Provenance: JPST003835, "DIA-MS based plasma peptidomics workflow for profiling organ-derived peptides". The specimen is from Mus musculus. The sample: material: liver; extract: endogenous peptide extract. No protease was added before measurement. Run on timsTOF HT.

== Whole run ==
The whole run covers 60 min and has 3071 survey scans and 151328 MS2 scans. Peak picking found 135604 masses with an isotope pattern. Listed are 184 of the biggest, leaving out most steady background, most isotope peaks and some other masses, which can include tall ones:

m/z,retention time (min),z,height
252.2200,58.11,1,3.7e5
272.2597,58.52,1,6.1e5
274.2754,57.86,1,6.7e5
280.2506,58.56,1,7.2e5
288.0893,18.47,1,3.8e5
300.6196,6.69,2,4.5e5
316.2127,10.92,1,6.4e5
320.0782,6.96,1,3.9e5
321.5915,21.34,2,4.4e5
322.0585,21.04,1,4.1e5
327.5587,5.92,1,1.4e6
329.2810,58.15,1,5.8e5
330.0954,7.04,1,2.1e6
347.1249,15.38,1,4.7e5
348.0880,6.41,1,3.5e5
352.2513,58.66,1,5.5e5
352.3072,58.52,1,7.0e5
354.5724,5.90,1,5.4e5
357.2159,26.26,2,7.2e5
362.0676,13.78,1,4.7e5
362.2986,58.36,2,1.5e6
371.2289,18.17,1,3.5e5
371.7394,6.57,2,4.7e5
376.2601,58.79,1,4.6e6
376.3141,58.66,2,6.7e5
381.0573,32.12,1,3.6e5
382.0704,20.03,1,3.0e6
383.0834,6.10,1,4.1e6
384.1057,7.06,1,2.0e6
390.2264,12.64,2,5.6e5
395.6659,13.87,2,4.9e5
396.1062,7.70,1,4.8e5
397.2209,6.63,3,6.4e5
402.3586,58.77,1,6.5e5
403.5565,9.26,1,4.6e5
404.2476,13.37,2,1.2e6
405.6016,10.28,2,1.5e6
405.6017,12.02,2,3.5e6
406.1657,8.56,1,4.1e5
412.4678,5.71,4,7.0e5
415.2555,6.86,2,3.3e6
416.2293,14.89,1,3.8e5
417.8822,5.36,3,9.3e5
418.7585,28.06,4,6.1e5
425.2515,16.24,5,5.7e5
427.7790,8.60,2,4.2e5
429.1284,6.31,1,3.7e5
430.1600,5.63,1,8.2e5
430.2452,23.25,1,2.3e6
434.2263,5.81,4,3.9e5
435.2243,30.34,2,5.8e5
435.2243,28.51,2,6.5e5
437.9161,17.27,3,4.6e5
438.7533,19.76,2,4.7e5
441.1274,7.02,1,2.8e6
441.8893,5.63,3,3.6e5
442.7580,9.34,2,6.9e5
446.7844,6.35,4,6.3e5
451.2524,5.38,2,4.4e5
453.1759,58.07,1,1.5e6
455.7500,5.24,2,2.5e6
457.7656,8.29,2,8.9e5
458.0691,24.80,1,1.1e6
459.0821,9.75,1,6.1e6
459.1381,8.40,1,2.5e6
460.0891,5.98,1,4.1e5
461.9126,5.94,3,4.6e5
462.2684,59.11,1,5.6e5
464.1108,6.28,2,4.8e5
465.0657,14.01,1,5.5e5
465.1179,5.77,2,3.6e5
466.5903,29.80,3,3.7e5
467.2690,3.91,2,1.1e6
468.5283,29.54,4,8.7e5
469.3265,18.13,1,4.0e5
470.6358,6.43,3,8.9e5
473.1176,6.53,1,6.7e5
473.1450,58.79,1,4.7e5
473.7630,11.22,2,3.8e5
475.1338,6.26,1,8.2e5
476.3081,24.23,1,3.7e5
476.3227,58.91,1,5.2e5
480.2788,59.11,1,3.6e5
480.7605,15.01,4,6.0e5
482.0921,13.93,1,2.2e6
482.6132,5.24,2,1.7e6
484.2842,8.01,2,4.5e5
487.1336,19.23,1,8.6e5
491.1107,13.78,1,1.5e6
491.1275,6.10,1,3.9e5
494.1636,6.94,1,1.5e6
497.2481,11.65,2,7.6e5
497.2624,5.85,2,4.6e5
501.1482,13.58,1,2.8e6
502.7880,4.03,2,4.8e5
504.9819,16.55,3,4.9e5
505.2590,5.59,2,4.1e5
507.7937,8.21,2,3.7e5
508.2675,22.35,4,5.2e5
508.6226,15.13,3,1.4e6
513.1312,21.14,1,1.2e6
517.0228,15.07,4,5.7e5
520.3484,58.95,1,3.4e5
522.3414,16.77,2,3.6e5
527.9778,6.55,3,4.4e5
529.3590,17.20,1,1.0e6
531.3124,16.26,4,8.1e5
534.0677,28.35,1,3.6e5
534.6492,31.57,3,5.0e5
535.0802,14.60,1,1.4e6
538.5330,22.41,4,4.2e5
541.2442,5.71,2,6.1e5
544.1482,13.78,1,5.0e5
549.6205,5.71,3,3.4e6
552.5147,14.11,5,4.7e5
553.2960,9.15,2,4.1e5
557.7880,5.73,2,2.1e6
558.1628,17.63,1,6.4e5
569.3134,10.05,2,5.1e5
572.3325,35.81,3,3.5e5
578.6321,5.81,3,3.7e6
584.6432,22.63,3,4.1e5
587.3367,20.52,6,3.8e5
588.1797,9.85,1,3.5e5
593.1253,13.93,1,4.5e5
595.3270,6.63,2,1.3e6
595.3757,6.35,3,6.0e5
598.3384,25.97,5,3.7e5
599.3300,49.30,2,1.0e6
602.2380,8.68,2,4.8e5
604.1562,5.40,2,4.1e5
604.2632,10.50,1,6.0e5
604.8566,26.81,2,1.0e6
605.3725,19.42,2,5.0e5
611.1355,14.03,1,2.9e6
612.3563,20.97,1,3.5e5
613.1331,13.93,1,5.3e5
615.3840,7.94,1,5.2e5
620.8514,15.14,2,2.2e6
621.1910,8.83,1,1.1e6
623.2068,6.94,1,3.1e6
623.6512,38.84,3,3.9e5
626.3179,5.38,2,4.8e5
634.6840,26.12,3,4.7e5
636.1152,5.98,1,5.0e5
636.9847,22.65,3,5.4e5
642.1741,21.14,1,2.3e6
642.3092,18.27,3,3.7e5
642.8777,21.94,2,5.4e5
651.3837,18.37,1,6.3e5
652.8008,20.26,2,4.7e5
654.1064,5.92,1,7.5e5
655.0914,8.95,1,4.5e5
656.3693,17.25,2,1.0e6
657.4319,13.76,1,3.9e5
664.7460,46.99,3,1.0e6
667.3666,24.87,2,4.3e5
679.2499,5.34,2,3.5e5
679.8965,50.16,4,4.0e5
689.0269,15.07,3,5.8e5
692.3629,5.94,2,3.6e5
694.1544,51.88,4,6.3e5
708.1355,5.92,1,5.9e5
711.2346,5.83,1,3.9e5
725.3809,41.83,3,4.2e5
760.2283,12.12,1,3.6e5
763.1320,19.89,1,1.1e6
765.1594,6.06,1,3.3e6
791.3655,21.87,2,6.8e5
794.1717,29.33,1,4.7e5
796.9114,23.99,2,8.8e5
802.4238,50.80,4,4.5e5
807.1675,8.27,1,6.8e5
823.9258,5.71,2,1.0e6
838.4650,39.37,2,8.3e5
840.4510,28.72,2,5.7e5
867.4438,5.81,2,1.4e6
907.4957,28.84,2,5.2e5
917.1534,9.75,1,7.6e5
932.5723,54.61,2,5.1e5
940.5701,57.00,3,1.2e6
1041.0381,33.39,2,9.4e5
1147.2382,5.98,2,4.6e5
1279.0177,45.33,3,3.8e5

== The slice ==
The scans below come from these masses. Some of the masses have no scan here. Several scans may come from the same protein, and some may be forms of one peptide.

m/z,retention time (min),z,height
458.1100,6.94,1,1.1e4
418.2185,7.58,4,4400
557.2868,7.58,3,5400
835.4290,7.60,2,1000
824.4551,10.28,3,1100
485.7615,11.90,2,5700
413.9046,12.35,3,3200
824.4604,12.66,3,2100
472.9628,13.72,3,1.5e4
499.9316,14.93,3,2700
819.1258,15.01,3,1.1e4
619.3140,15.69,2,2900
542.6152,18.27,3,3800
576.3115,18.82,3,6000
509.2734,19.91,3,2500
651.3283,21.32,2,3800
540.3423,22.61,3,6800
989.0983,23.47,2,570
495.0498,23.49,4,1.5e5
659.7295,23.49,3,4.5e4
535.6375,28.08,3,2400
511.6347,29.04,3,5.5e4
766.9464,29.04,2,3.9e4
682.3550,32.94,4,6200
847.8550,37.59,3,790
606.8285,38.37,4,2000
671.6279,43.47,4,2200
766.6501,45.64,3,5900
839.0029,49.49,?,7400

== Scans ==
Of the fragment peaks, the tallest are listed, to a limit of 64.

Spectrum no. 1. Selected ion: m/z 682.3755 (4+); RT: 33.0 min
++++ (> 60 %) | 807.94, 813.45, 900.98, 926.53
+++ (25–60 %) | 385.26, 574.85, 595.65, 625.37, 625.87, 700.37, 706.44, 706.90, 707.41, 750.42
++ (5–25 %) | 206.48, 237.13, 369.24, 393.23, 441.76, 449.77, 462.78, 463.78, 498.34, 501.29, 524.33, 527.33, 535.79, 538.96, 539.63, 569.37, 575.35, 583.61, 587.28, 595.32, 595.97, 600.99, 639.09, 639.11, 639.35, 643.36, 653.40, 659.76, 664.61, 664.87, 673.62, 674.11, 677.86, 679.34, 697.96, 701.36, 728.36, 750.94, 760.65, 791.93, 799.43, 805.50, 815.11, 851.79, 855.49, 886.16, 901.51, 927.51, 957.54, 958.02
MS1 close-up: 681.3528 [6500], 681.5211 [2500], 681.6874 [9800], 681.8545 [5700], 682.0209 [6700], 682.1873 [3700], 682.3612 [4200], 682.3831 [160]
Hits:
  ASQDGKLIIWDSYTTNKVHAIPLR, 99%
Assigned peaks:
| m/z | ion |
|---|---|
| 237.13 | internal VH |
| 385.26 | y3 |
| 463.78 | b9++ |
| 498.34 | y4 |
| 524.33 | y9++ |
| 538.96 | y14+++ |
| 569.37 | y5 |
| 574.85 | y10++ |
| 587.28 | b6 |
| 600.99 | y15+++ |
| 625.37 | y11++ |
| 664.61 | y23++++ |
| 677.86 | parent-H2O++++ |
| 700.37 | b7 |
| 706.44 | y6 |
| 706.90 | y12++ |
| 750.42 | y13++ |
| 799.43 | y14-NH3++ |
| 805.50 | y7 |
| 807.94 | y14++ |
| 813.45 | b8 |
| 900.98 | y15++ |
| 926.53 | b9 |

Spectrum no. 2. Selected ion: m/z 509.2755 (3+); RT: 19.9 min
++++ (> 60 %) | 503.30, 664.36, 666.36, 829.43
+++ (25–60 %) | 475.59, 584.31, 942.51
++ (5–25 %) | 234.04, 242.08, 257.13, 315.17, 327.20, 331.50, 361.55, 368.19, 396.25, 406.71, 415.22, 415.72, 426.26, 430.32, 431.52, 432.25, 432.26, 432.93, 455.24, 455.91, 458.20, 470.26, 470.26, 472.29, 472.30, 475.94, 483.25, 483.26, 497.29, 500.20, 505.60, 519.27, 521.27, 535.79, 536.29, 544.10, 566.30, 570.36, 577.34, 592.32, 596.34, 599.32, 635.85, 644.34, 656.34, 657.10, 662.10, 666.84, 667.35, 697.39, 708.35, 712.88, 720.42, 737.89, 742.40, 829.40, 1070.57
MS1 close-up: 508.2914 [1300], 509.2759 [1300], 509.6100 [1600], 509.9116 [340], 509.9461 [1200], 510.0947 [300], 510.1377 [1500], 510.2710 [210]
Hits:
  TPGSIQLYYAKRE, 99%
Assigned peaks:
| m/z | ion |
|---|---|
| 406.71 | y6-NH3++ |
| 415.22 | y6++ |
| 432.26 | y3 |
| 475.59 | y12+++ |
| 503.30 | y4 |
| 535.79 | y8++ |
| 566.30 | b6-H2O |
| 584.31 | b6 |
| 592.32 | y9++ |
| 596.34 | internal PGSIQL |
| 635.85 | y10++ |
| 664.36 | y11++ |
| 666.36 | y5 |
| 697.39 | b7 |
| 712.88 | y12++ |
| 829.43 | y6 |
| 942.51 | y7 |
| 1070.57 | y8 |

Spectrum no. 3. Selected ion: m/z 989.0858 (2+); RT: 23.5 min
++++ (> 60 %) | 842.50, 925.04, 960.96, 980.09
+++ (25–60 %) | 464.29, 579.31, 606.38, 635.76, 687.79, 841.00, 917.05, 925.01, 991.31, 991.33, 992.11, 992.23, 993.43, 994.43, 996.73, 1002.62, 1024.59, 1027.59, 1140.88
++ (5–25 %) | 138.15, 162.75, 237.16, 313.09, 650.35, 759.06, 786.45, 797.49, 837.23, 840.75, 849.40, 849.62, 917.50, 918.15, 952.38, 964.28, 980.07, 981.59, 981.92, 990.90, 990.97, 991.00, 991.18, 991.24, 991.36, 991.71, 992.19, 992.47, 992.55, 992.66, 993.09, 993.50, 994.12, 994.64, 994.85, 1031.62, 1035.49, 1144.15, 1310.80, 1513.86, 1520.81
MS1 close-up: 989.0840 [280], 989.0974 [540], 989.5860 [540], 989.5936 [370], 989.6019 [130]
Hits:
  (ac)-AVQISKKRKFVADGIFK, 90%
Assigned peaks:
| m/z | ion |
|---|---|
| 464.29 | y4 |
| 579.31 | y5 |
| 606.38 | b10-NH3++ |
| 650.35 | y6 |
| 797.49 | b7 |
| 842.50 | b15++ |
| 980.09 | parent-H2O++ |
| 1024.59 | y9 |
| 1310.80 | b11-NH3 |
| 1513.86 | b13 |

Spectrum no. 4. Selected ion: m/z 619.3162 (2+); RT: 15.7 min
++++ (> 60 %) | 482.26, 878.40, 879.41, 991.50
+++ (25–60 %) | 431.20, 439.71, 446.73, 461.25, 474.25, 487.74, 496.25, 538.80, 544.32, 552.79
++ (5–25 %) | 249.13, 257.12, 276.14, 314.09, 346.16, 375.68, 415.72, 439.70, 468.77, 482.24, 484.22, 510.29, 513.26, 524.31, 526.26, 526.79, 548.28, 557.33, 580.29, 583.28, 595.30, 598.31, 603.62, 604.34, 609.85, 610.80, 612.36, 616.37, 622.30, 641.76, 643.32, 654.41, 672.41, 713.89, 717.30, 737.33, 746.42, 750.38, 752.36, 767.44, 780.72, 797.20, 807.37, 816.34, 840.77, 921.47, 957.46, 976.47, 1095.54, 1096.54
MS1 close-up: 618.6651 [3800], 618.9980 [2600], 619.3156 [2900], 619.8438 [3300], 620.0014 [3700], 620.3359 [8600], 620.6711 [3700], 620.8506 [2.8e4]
Hits:
  AAGGVEHQQLLD, 99%
Assigned peaks:
| m/z | ion |
|---|---|
| 257.12 | b4 |
| 375.68 | b8++ |
| 431.20 | b9-NH3++ |
| 439.71 | b9++ |
| 482.24 | y8-H2O++ |
| 487.74 | b10-NH3++ |
| 496.25 | b10++ |
| 548.28 | y10++ |
| 552.79 | b11++ |
| 598.31 | y5-H2O |
| 610.80 | parent-NH3++ |
| 622.30 | b7 |
| 878.40 | b9 |
| 879.41 | b9 13C |
| 991.50 | b10 |
| 1095.54 | y10 |

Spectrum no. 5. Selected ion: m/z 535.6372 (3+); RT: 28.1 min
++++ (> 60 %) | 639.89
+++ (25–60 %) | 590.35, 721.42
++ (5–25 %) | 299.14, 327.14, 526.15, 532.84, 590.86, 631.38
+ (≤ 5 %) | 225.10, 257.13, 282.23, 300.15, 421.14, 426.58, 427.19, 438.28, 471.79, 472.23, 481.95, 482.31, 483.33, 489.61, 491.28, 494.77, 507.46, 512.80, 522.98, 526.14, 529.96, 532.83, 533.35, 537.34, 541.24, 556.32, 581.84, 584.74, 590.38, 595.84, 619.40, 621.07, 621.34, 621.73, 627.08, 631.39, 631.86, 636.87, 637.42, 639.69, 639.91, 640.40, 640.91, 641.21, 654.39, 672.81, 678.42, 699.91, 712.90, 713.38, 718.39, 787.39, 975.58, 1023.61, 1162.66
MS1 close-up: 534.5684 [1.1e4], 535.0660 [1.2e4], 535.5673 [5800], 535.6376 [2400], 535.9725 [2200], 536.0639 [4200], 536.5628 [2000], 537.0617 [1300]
Hits:
  YYVDTAVRHVLLR, 99%
Assigned peaks:
| m/z | ion |
|---|---|
| 299.14 | a2 |
| 327.14 | b2 |
| 438.28 | y7-NH3++ |
| 482.31 | y8++ |
| 483.33 | y4-NH3 |
| 529.96 | parent-NH3+++ |
| 532.84 | y9++ |
| 541.24 | b4 |
| 581.84 | y10-NH3++ |
| 590.35 | y10++ |
| 631.38 | y11-NH3++ |
| 637.42 | y5 |
| 639.89 | y11++ |
| 712.90 | y12-NH3++ |
| 721.42 | y12++ |
| 1162.66 | y10-NH3 |

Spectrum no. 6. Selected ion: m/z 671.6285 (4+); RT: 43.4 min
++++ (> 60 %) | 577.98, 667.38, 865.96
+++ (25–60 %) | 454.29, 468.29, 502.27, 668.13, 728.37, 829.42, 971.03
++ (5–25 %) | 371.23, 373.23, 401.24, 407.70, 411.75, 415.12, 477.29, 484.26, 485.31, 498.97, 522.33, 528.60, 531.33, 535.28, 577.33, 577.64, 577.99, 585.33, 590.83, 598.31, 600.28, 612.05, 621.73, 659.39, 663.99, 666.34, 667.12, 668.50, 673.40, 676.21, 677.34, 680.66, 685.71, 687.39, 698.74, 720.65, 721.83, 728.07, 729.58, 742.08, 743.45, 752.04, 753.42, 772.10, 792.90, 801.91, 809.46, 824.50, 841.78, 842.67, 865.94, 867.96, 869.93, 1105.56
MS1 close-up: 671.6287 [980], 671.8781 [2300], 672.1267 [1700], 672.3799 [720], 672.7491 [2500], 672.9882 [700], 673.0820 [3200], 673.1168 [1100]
Hits:
  EKIMKLPLPESLKAYLTYFRDK, 90%
Assigned peaks:
| m/z | ion |
|---|---|
| 371.23 | b3 |
| 373.23 | internal KIM |
| 411.75 | b7-H2O++ |
| 468.29 | b8-H2O++ |
| 484.26 | b4-H2O |
| 502.27 | b4 |
| 577.64 | y14+++ |
| 667.12 | parent-H2O++++ |
| 667.38 | parent-NH3++++ |
| 728.07 | y18+++ |
| 728.37 | y5 |
| 743.45 | b6 |
| 809.46 | y20+++ |
| 829.42 | y6 |
| 865.96 | y14++ |
| 971.03 | y16++ |
| 1105.56 | y8 |

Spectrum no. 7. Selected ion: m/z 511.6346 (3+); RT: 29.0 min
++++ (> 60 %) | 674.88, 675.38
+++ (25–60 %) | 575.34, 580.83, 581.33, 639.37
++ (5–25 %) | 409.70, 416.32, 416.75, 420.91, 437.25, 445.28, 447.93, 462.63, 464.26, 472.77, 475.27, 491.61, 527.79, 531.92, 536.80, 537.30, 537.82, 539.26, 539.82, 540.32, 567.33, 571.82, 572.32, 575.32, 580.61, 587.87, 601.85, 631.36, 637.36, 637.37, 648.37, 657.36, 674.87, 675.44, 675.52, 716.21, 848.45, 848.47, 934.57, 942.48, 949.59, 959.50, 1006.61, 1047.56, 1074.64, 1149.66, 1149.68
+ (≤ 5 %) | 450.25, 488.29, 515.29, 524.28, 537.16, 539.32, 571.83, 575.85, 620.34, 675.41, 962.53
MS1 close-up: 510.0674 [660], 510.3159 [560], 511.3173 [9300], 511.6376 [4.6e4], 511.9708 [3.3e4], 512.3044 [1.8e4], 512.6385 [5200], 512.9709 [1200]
Hits:
  AIAQAESLRYKLLG, 90%
Assigned peaks:
| m/z | ion |
|---|---|
| 437.25 | b5-H2O |
| 539.82 | y9++ |
| 575.34 | y10++ |
| 639.37 | y11++ |
| 674.88 | y12++ |
| 675.38 | y12++ 13C |
| 949.59 | y8 |
| 1149.66 | y10 |

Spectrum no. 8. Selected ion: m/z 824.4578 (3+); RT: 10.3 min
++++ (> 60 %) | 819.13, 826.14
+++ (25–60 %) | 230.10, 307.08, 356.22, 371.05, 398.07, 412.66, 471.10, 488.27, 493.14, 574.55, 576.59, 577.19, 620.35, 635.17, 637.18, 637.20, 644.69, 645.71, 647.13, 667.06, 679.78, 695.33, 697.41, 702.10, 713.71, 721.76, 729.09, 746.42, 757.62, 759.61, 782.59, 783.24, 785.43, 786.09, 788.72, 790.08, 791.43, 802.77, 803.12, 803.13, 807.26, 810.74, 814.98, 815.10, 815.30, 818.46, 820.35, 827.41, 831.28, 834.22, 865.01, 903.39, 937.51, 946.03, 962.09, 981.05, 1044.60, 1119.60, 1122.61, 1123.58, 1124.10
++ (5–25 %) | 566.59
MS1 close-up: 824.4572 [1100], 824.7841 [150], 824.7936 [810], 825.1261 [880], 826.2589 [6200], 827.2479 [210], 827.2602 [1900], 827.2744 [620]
Hits:
  VKQMIKAQKDKEKAVYAKM(ox)FA, 50%
  VKQM(ox)IKAQKDKEKAVYAKMFA, 10%
  something unlisted, 40%
These differ only in where the modification sits.
Assigned peaks under the best match:
| m/z | ion |
|---|---|
| 356.22 | b3 |
| 791.43 | y20+++ |
| 803.13 | parent-CH4SO+++ |
| 818.46 | parent-H2O+++ |
| 1044.60 | b18++ |
| 1122.61 | y19++ |

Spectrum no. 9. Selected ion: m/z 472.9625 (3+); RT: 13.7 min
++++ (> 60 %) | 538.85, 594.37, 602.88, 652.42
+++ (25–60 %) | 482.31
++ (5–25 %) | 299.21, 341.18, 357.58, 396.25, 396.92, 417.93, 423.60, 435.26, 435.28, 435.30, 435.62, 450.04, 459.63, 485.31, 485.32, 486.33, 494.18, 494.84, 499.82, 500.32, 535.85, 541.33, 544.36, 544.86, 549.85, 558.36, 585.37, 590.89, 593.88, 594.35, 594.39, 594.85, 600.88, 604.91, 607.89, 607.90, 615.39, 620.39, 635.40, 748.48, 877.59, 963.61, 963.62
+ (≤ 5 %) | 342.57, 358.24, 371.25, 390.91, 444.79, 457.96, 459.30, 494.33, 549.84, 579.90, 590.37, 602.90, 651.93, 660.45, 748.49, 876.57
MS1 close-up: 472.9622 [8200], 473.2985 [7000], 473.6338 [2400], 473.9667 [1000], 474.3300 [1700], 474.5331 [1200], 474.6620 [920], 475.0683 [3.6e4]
Hits:
  (ac)-AVQISKKRKFVA, 99%
Assigned peaks:
| m/z | ion |
|---|---|
| 341.18 | b3 |
| 482.31 | y8++ |
| 538.85 | y9++ |
| 593.88 | y10-H2O++ |
| 594.37 | y10-NH3++ |
| 602.88 | y10++ |
| 620.39 | y5 |
| 652.42 | y11++ |
| 748.48 | y6 |
| 876.57 | y7 |
| 963.61 | y8 |

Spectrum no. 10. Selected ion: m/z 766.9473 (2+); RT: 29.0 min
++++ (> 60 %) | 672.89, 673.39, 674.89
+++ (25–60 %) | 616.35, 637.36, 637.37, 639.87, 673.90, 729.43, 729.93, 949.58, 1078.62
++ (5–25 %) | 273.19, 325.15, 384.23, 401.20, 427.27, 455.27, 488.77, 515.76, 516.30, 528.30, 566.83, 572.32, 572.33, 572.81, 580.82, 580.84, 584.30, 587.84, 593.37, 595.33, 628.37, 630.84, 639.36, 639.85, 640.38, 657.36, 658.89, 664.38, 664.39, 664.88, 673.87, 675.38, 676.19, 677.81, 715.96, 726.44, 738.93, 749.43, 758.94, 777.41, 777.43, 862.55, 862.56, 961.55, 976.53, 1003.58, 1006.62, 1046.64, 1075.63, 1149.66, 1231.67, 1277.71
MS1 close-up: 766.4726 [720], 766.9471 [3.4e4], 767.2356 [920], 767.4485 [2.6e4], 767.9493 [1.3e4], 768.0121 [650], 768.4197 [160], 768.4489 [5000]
The same neutral mass as scan 7, at another charge and at about the same time. Shared peaks include that scan's y8, y10, y11++ and y12++.
Hits:
  AIAQAESLRYKLLG, 99%
Assigned peaks:
| m/z | ion |
|---|---|
| 384.23 | b4 |
| 401.20 | internal AESL |
| 566.83 | y10-NH3++ |
| 584.30 | b6 |
| 593.37 | y5 |
| 616.35 | b11++ |
| 630.84 | y11-NH3++ |
| 639.36 | y11++ |
| 664.38 | b12-NH3++ |
| 672.89 | b12++ |
| 673.39 | b12++ 13C |
| 674.89 | y12++ |
| 729.43 | b13++ |
| 729.93 | b13++ 13C |
| 862.55 | y7 |
| 949.58 | y8 |
| 1078.62 | y9 |
| 1149.66 | y10 |
| 1231.67 | b11 |
| 1277.71 | y11 |

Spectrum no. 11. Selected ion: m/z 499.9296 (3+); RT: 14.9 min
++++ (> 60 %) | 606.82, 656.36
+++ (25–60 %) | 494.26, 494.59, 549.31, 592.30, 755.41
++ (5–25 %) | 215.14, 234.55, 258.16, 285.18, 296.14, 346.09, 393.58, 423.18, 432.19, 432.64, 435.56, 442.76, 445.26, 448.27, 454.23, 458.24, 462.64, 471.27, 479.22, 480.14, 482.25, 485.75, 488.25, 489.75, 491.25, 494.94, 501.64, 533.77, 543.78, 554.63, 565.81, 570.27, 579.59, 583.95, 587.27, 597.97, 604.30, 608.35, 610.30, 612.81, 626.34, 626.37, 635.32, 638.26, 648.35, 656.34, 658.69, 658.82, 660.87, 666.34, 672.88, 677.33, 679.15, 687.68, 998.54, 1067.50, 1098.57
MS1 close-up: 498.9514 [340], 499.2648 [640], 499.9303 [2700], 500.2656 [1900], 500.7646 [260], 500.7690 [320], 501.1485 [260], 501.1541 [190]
Hits:
  WVDVDKETLQHK, 99%
Assigned peaks:
| m/z | ion |
|---|---|
| 258.16 | a2 |
| 482.25 | b4-H2O |
| 491.25 | y8-NH3++ |
| 494.26 | parent-NH3+++ |
| 494.59 | parent-NH3+++ 13C |
| 543.78 | b9++ |
| 549.31 | y9++ |
| 606.82 | y10++ |
| 608.35 | y5-H2O |
| 626.37 | y5 |
| 656.36 | y11++ |
| 755.41 | y6 |
| 998.54 | y8 |

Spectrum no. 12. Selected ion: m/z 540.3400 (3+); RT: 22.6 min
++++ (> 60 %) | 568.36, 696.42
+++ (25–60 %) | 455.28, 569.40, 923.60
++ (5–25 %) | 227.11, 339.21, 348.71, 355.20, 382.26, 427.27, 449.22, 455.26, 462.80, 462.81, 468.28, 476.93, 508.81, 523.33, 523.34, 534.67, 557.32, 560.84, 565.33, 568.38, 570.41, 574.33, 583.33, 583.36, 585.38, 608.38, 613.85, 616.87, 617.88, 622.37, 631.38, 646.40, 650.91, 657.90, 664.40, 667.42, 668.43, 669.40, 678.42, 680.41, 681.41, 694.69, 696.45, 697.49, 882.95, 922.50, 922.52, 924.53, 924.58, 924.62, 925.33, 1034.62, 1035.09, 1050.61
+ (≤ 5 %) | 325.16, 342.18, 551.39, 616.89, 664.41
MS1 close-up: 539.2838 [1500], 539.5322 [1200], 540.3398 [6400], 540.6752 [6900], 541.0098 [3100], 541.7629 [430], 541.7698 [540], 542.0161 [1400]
Hits:
  RQGLLQPEKPIVLK, 50%
  RQGILQPEKPIVLK, 50%
Leucine and isoleucine cannot be told apart here.
Assigned peaks under the best match:
| m/z | ion |
|---|---|
| 325.16 | b3-NH3 |
| 342.18 | b3 |
| 348.71 | b6++ |
| 355.20 | internal PEK |
| 455.28 | b4 |
| 468.28 | internal EKPI |
| 534.67 | parent-NH3+++ |
| 565.33 | b10-H2O++ |
| 568.36 | b5 |
| 569.40 | y5 |
| 574.33 | b10++ |
| 622.37 | b11-NH3++ |
| 664.41 | internal PEKPIV |
| 668.43 | a6 |
| 680.41 | b12++ |
| 696.42 | b6 |
| 697.49 | y6 |
| 922.52 | b8 |
| 923.60 | y8 |
| 1034.62 | y9-NH3 |
| 1050.61 | b9 |

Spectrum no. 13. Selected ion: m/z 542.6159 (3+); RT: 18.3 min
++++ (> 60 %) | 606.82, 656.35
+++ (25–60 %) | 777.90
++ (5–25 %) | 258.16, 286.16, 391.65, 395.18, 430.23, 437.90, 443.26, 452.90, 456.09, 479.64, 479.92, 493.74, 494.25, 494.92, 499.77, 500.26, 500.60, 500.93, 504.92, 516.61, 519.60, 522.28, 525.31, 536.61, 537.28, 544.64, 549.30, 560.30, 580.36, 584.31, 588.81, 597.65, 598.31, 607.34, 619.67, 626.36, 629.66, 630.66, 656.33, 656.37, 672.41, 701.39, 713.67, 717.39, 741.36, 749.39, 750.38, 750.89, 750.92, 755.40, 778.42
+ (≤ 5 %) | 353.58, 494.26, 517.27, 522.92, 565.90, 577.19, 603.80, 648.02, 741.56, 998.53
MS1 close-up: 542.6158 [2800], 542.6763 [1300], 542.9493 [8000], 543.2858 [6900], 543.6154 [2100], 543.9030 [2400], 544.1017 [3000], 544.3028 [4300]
Compared with scan 11, the neutral mass is about 128.06 Da heavier. Recurring here: scan 11's y5, y6, y8, y9++, y10++ and y11++.
Hits:
  AGWVDVDKETLQHK, 99%
Assigned peaks:
| m/z | ion |
|---|---|
| 258.16 | internal WV-CO |
| 286.16 | internal WV |
| 437.90 | y11+++ |
| 499.77 | y8++ |
| 525.31 | y4 |
| 536.61 | parent-H2O+++ |
| 549.30 | y9++ |
| 606.82 | y10++ |
| 626.36 | y5 |
| 656.35 | y11++ |
| 749.39 | y12++ |
| 755.40 | y6 |
| 777.90 | y13++ |
| 998.53 | y8 |

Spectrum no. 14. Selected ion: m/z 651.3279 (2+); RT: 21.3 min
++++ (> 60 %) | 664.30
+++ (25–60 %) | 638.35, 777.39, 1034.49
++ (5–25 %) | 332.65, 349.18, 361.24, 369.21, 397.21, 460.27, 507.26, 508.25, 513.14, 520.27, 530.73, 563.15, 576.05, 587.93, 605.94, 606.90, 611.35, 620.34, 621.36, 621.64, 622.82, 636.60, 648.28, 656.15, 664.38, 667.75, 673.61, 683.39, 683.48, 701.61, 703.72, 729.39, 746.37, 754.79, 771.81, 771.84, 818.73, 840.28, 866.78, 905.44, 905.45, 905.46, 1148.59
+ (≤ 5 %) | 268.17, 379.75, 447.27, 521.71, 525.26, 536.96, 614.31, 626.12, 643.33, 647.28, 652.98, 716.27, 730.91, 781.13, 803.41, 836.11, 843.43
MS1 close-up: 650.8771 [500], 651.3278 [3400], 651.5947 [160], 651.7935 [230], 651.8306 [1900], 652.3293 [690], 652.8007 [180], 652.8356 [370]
Hits:
  GPIEQLPDYNR, 99%
Assigned peaks:
| m/z | ion |
|---|---|
| 268.17 | b3 |
| 332.65 | y5++ |
| 369.21 | a4 |
| 397.21 | b4 |
| 507.26 | b5-H2O |
| 508.25 | b5-NH3 |
| 525.26 | b5 |
| 614.31 | y10-NH3++ |
| 620.34 | b6-H2O |
| 622.82 | y10++ |
| 638.35 | b6 |
| 647.28 | y5-NH3 |
| 664.30 | y5 |
| 777.39 | y6 |
| 905.45 | y7 |
| 1034.49 | y8 |

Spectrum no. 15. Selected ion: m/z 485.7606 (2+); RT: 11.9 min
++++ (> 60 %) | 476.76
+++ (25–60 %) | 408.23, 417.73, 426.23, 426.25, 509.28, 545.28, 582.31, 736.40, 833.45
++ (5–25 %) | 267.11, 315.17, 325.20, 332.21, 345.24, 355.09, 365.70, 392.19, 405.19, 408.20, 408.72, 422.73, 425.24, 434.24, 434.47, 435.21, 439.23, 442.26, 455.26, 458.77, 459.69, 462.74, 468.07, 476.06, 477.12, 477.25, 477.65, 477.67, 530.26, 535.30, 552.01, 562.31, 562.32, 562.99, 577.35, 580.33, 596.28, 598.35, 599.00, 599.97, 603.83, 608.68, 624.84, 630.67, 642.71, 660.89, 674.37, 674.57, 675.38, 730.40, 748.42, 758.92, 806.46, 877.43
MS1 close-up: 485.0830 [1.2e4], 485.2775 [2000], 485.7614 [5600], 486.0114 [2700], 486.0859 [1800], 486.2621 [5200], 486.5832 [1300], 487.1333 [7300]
Hits:
  HPNLTKGFG, 99%
Assigned peaks:
| m/z | ion |
|---|---|
| 365.70 | b7-H2O++ |
| 408.23 | y4 |
| 408.72 | y8-NH3++ |
| 434.24 | internal TKGF |
| 476.76 | parent-H2O++ |
| 477.25 | parent-NH3++ |
| 509.28 | y5 |
| 545.28 | b5-H2O |
| 736.40 | y7 |
| 748.42 | b7 |
| 833.45 | y8 |

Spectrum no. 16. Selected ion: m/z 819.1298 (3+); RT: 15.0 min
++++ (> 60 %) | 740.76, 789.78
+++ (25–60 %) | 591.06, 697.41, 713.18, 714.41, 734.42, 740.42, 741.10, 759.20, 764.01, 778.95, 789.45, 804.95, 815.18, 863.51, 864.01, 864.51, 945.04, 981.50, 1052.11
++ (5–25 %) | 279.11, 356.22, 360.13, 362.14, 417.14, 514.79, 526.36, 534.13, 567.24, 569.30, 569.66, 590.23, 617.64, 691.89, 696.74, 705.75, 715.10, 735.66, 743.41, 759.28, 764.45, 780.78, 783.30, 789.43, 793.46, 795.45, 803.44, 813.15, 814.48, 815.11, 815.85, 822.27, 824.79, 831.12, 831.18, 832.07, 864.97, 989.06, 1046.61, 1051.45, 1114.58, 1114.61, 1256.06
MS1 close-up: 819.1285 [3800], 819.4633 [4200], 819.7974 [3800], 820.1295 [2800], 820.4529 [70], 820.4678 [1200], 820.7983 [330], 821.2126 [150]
Hits:
  VKQMIKAQKDKEKAVYAKMFA, 60%
  something unlisted, 40%
Assigned peaks:
| m/z | ion |
|---|---|
| 514.79 | y9++ |
| 714.41 | b12++ |
| 743.41 | y19+++ |
| 863.51 | b15++ |
| 864.01 | b15++ 13C |
| 864.51 | b15++ 13C2 |
| 945.04 | b16++ |
| 1114.61 | y19++ |

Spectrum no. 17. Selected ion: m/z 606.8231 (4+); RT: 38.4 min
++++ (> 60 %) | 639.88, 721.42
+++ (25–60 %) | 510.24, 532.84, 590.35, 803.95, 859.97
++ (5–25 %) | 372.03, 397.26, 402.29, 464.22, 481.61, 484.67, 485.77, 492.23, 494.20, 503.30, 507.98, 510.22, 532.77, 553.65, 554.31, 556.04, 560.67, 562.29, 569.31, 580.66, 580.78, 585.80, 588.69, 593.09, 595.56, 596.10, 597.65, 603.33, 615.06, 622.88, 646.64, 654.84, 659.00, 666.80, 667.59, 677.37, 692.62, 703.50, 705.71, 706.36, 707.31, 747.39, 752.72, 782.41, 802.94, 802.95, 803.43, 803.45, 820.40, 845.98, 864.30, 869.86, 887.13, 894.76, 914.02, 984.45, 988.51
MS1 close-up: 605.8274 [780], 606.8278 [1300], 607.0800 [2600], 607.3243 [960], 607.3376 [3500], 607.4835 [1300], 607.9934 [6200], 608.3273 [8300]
Against scan 5, the neutral mass is about 819.37 Da heavier. The peaks in common include scan 5's y9++, y10++, y11++ and y12++.
Hits:
  IHSGDPVNYYVDTAVRHVLLR, 90%
Assigned peaks:
| m/z | ion |
|---|---|
| 397.26 | y6++ |
| 510.24 | b5 |
| 532.84 | y9++ |
| 590.35 | y10++ |
| 639.88 | y11++ |
| 677.37 | y17+++ |
| 706.36 | b7 |
| 721.42 | y12++ |
| 802.95 | y13++ |
| 820.40 | b8 |
| 859.97 | y14++ |

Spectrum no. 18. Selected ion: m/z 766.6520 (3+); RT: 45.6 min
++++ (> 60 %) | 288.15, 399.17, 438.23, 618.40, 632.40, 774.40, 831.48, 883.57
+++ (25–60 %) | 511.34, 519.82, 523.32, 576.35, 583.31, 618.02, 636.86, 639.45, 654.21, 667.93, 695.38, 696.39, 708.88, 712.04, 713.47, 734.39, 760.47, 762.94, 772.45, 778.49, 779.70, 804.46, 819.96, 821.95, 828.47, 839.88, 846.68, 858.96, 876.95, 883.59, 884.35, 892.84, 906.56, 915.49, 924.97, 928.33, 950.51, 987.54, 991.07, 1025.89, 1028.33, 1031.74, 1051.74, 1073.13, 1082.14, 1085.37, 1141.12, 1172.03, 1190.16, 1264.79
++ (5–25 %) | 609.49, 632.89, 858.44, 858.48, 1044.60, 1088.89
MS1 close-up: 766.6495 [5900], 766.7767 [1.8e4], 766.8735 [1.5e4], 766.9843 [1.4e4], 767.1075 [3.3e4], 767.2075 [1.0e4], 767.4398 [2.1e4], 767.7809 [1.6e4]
Hits: unknown

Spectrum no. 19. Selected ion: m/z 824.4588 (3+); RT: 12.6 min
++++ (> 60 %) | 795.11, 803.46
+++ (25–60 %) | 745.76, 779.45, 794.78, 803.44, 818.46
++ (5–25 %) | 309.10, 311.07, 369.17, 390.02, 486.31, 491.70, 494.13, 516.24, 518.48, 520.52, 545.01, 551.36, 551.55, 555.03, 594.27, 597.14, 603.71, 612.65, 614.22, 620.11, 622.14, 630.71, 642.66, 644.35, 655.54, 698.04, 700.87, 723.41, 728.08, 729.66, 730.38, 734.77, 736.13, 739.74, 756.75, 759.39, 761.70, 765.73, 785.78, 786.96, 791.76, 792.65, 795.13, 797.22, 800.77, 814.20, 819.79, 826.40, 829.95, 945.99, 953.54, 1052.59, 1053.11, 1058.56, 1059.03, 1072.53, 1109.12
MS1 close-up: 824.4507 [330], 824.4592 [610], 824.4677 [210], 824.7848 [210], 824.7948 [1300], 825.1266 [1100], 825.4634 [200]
Hits:
  VKQM(ox)IKAQKDKEKAVYAKMFA, 40%
  VKQMIKAQKDKEKAVYAKM(ox)FA, 20%
  something unlisted, 40%
These differ only in where the modification sits.
Assigned peaks under the best match:
| m/z | ion |
|---|---|
| 700.87 | y12++ |
| 818.46 | parent-H2O+++ |
| 1052.59 | b18++ |
| 1058.56 | y18++ |
| 1109.12 | b19-H2O++ |

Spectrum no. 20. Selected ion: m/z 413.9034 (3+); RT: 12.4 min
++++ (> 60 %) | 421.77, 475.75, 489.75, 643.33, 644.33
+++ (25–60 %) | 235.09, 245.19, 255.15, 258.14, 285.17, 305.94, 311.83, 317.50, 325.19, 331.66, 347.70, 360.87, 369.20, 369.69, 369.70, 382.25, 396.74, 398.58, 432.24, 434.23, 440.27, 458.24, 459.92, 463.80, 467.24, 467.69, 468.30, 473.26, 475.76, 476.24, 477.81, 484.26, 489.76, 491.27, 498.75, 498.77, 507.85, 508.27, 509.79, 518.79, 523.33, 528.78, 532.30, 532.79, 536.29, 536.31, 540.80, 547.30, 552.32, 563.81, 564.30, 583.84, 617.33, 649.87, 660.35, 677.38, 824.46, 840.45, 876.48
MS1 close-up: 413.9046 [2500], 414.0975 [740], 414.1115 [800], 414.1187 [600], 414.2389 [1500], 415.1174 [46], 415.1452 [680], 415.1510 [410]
Hits:
  QRFPNKSHLI, 90%
Assigned peaks:
| m/z | ion |
|---|---|
| 245.19 | y2 |
| 285.17 | b2 |
| 347.70 | y6-NH3++ |
| 382.25 | y3 |
| 432.24 | b3 |
| 489.75 | b8-NH3++ |
| 643.33 | b5 |
| 840.45 | b7-H2O |

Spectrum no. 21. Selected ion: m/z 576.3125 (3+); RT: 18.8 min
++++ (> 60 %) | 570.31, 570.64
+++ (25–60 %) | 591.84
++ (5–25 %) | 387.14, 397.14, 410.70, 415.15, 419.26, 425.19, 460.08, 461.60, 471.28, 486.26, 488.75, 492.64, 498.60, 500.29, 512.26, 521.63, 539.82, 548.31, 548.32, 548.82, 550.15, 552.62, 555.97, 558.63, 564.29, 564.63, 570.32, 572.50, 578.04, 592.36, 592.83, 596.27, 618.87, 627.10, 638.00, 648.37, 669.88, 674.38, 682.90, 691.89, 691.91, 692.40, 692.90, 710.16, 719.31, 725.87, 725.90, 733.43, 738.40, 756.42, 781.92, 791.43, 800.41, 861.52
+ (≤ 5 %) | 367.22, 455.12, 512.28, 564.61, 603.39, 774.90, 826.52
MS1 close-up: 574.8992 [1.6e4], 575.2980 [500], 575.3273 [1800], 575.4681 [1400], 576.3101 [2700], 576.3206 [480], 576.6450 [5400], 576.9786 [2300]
Hits:
  QSESLSPHKMTKLLQ, 99%
Assigned peaks:
| m/z | ion |
|---|---|
| 367.22 | y6++ |
| 415.15 | b4-NH3 |
| 425.19 | b8-NH3++ |
| 461.60 | y12+++ |
| 488.75 | b9-H2O++ |
| 539.82 | y9-NH3++ |
| 548.32 | y9++ |
| 570.31 | parent-H2O+++ |
| 570.64 | parent-NH3+++ |
| 591.84 | y10++ |
| 648.37 | y11++ |
| 682.90 | y12-H2O++ |
| 691.89 | y12++ |
| 692.40 | y12++ 13C |
| 692.90 | y12++ 13C2 |
| 725.87 | b13-NH3++ |
| 733.43 | y6 |
| 756.42 | y13++ |
| 781.92 | b14-H2O++ |
| 791.43 | y14-NH3++ |
| 861.52 | y7 |

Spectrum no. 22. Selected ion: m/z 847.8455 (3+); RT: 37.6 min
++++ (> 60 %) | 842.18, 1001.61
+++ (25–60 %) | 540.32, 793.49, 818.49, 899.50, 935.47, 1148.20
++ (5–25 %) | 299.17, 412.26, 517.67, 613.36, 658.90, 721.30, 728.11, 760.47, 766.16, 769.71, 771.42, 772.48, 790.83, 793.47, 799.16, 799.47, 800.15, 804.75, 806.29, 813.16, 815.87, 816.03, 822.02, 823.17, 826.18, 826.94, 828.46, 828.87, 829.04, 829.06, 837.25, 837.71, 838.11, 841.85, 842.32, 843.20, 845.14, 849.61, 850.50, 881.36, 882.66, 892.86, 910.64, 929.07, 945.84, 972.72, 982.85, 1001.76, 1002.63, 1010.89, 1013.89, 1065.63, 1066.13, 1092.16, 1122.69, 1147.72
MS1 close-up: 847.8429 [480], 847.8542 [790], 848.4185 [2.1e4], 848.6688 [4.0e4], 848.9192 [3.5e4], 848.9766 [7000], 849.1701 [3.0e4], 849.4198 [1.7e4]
Hits:
  QGLLQPEKPIVLKVVPRDAVITGA, 45%
  QGILQPEKPIVLKVVPRDAVITGA, 45%
Leucine and isoleucine cannot be told apart here.
Assigned peaks under the best match:
| m/z | ion |
|---|---|
| 299.17 | b3 |
| 412.26 | b4 |
| 540.32 | b5 |
| 613.36 | y12++ |
| 658.90 | b12++ |
| 772.48 | b14++ |
| 822.02 | b15++ |
| 841.85 | parent-H2O+++ |
| 842.18 | parent-NH3+++ |
| 899.50 | y9 |
| 1001.61 | y19++ |
| 1065.63 | y20++ |
| 1066.13 | y20++ 13C |
| 1147.72 | b21++ |

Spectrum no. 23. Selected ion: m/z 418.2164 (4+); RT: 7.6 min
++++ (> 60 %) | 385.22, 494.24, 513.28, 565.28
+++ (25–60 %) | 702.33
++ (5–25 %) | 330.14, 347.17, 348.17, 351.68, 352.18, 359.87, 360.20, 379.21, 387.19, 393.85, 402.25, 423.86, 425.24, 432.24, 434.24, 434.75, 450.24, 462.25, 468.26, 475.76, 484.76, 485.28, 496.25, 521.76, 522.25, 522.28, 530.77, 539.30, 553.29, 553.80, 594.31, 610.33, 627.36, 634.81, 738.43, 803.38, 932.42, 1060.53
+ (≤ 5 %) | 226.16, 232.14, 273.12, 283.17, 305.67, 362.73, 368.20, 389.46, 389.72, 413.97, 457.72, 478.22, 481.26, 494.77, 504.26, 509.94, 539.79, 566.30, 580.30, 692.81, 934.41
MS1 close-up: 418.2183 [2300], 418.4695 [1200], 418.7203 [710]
Hits:
  RIDQPKETHAFGRD, 99%
Assigned peaks:
| m/z | ion |
|---|---|
| 226.16 | internal PK |
| 273.12 | y2-NH3 |
| 305.67 | b5++ |
| 330.14 | y3-NH3 |
| 347.17 | y3 |
| 351.68 | y6++ |
| 368.20 | b3-NH3 |
| 385.22 | b3 |
| 413.97 | parent-NH3++++ |
| 425.24 | b7-H2O++ |
| 432.24 | internal AFGR |
| 434.24 | b7++ |
| 457.72 | y8-H2O++ |
| 475.76 | b8-H2O++ |
| 484.76 | b8++ |
| 485.28 | a4 |
| 494.24 | y4 |
| 496.25 | b4-NH3 |
| 513.28 | b4 |
| 521.76 | y9-H2O++ |
| 522.25 | y9-NH3++ |
| 530.77 | y9++ |
| 553.29 | b9++ |
| 553.80 | b9++ 13C |
| 565.28 | y5 |
| 580.30 | b10-NH3++ |
| 610.33 | b5 |
| 634.81 | y11-NH3++ |
| 702.33 | y6 |
| 738.43 | b6 |
| 803.38 | y7 |
| 932.42 | y8 |
| 1060.53 | y9 |

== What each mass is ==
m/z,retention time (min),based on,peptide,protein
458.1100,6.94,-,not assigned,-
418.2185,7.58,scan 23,RIDQPKETHAFGRD,Ester hydrolase C11orf54 homolog (Q91V76)
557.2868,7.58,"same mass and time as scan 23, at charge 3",RIDQPKETHAFGRD,Ester hydrolase C11orf54 homolog (Q91V76)
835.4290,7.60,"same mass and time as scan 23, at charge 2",RIDQPKETHAFGRD,Ester hydrolase C11orf54 homolog (Q91V76)
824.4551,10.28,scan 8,VKQMIKAQKDKEKAVYAKM(ox)FA (uncertain),"Ppid, if the peptide is right"
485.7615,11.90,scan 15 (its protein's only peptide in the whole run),HPNLTKGFG,Tmem214 (rests on one peptide)
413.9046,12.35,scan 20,QRFPNKSHLI,Chchd1
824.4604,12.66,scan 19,VKQM(ox)IKAQKDKEKAVYAKMFA (only a guess),"Ppid, if the peptide is right"
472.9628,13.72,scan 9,(ac)-AVQISKKRKFVA,Rps3
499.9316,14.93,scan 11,WVDVDKETLQHK,Sqor
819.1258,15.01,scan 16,VKQMIKAQKDKEKAVYAKMFA (uncertain),"Ppid, if the peptide is right"
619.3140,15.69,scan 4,AAGGVEHQQLLD,Uqcrc1
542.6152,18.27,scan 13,AGWVDVDKETLQHK,Sqor
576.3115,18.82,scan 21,QSESLSPHKMTKLLQ,Chchd1
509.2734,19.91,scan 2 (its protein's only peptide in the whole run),TPGSIQLYYAKRE,Ghr (rests on one peptide)
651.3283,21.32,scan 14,GPIEQLPDYNR,Uqcrc1
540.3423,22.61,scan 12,RQGLLQPEKPIVLK (I or L uncertain),Cyp3a11 (or a close relative)
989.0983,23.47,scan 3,(ac)-AVQISKKRKFVADGIFK,Rps3
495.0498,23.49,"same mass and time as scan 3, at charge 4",(ac)-AVQISKKRKFVADGIFK,Rps3
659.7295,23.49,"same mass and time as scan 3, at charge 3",(ac)-AVQISKKRKFVADGIFK,Rps3
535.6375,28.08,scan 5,YYVDTAVRHVLLR,Rps3
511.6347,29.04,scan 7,AIAQAESLRYKLLG,Rps3
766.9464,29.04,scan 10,AIAQAESLRYKLLG,Rps3
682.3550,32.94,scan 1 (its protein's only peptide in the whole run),ASQDGKLIIWDSYTTNKVHAIPLR,Gnb2 (or a close relative) (rests on one peptide)
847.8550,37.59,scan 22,QGLLQPEKPIVLKVVPRDAVITGA (I or L uncertain),Cyp3a11
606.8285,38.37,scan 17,IHSGDPVNYYVDTAVRHVLLR,Rps3
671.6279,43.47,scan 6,EKIMKLPLPESLKAYLTYFRDK,Pcmtd1
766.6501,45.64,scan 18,not assigned,-
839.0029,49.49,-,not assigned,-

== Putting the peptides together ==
- Scans 3, 5, 7, 9, 10 and 17: 5 peptides of Small ribosomal subunit protein uS3 (Rps3, P62908). These scans cover residues 2-18, 98-111 and 158-178 of its 243 residues.
- Scans 4 and 14: 2 peptides of Cytochrome b-c1 complex subunit 1, mitochondrial (Uqcrc1, Q9CZ13). These scans cover residues 233-244 and 460-470 of its 480 residues.
- Scans 11 and 13: 2 peptides of Sulfide:quinone oxidoreductase, mitochondrial (Sqor, Q9R112). These scans cover residues 313-326 of its 450 residues.
- Scans 12 and 22: 2 peptides of Cytochrome P450 3A11 (Cyp3a11, Q64459). These scans cover residues 480-504 of its 504 residues. 1 of the peptides could also come from a close relative.
- Scans 20 and 21: 2 peptides of Small ribosomal subunit protein mS37 (Chchd1, Q9CQA6). These scans cover residues 95-118 of its 118 residues.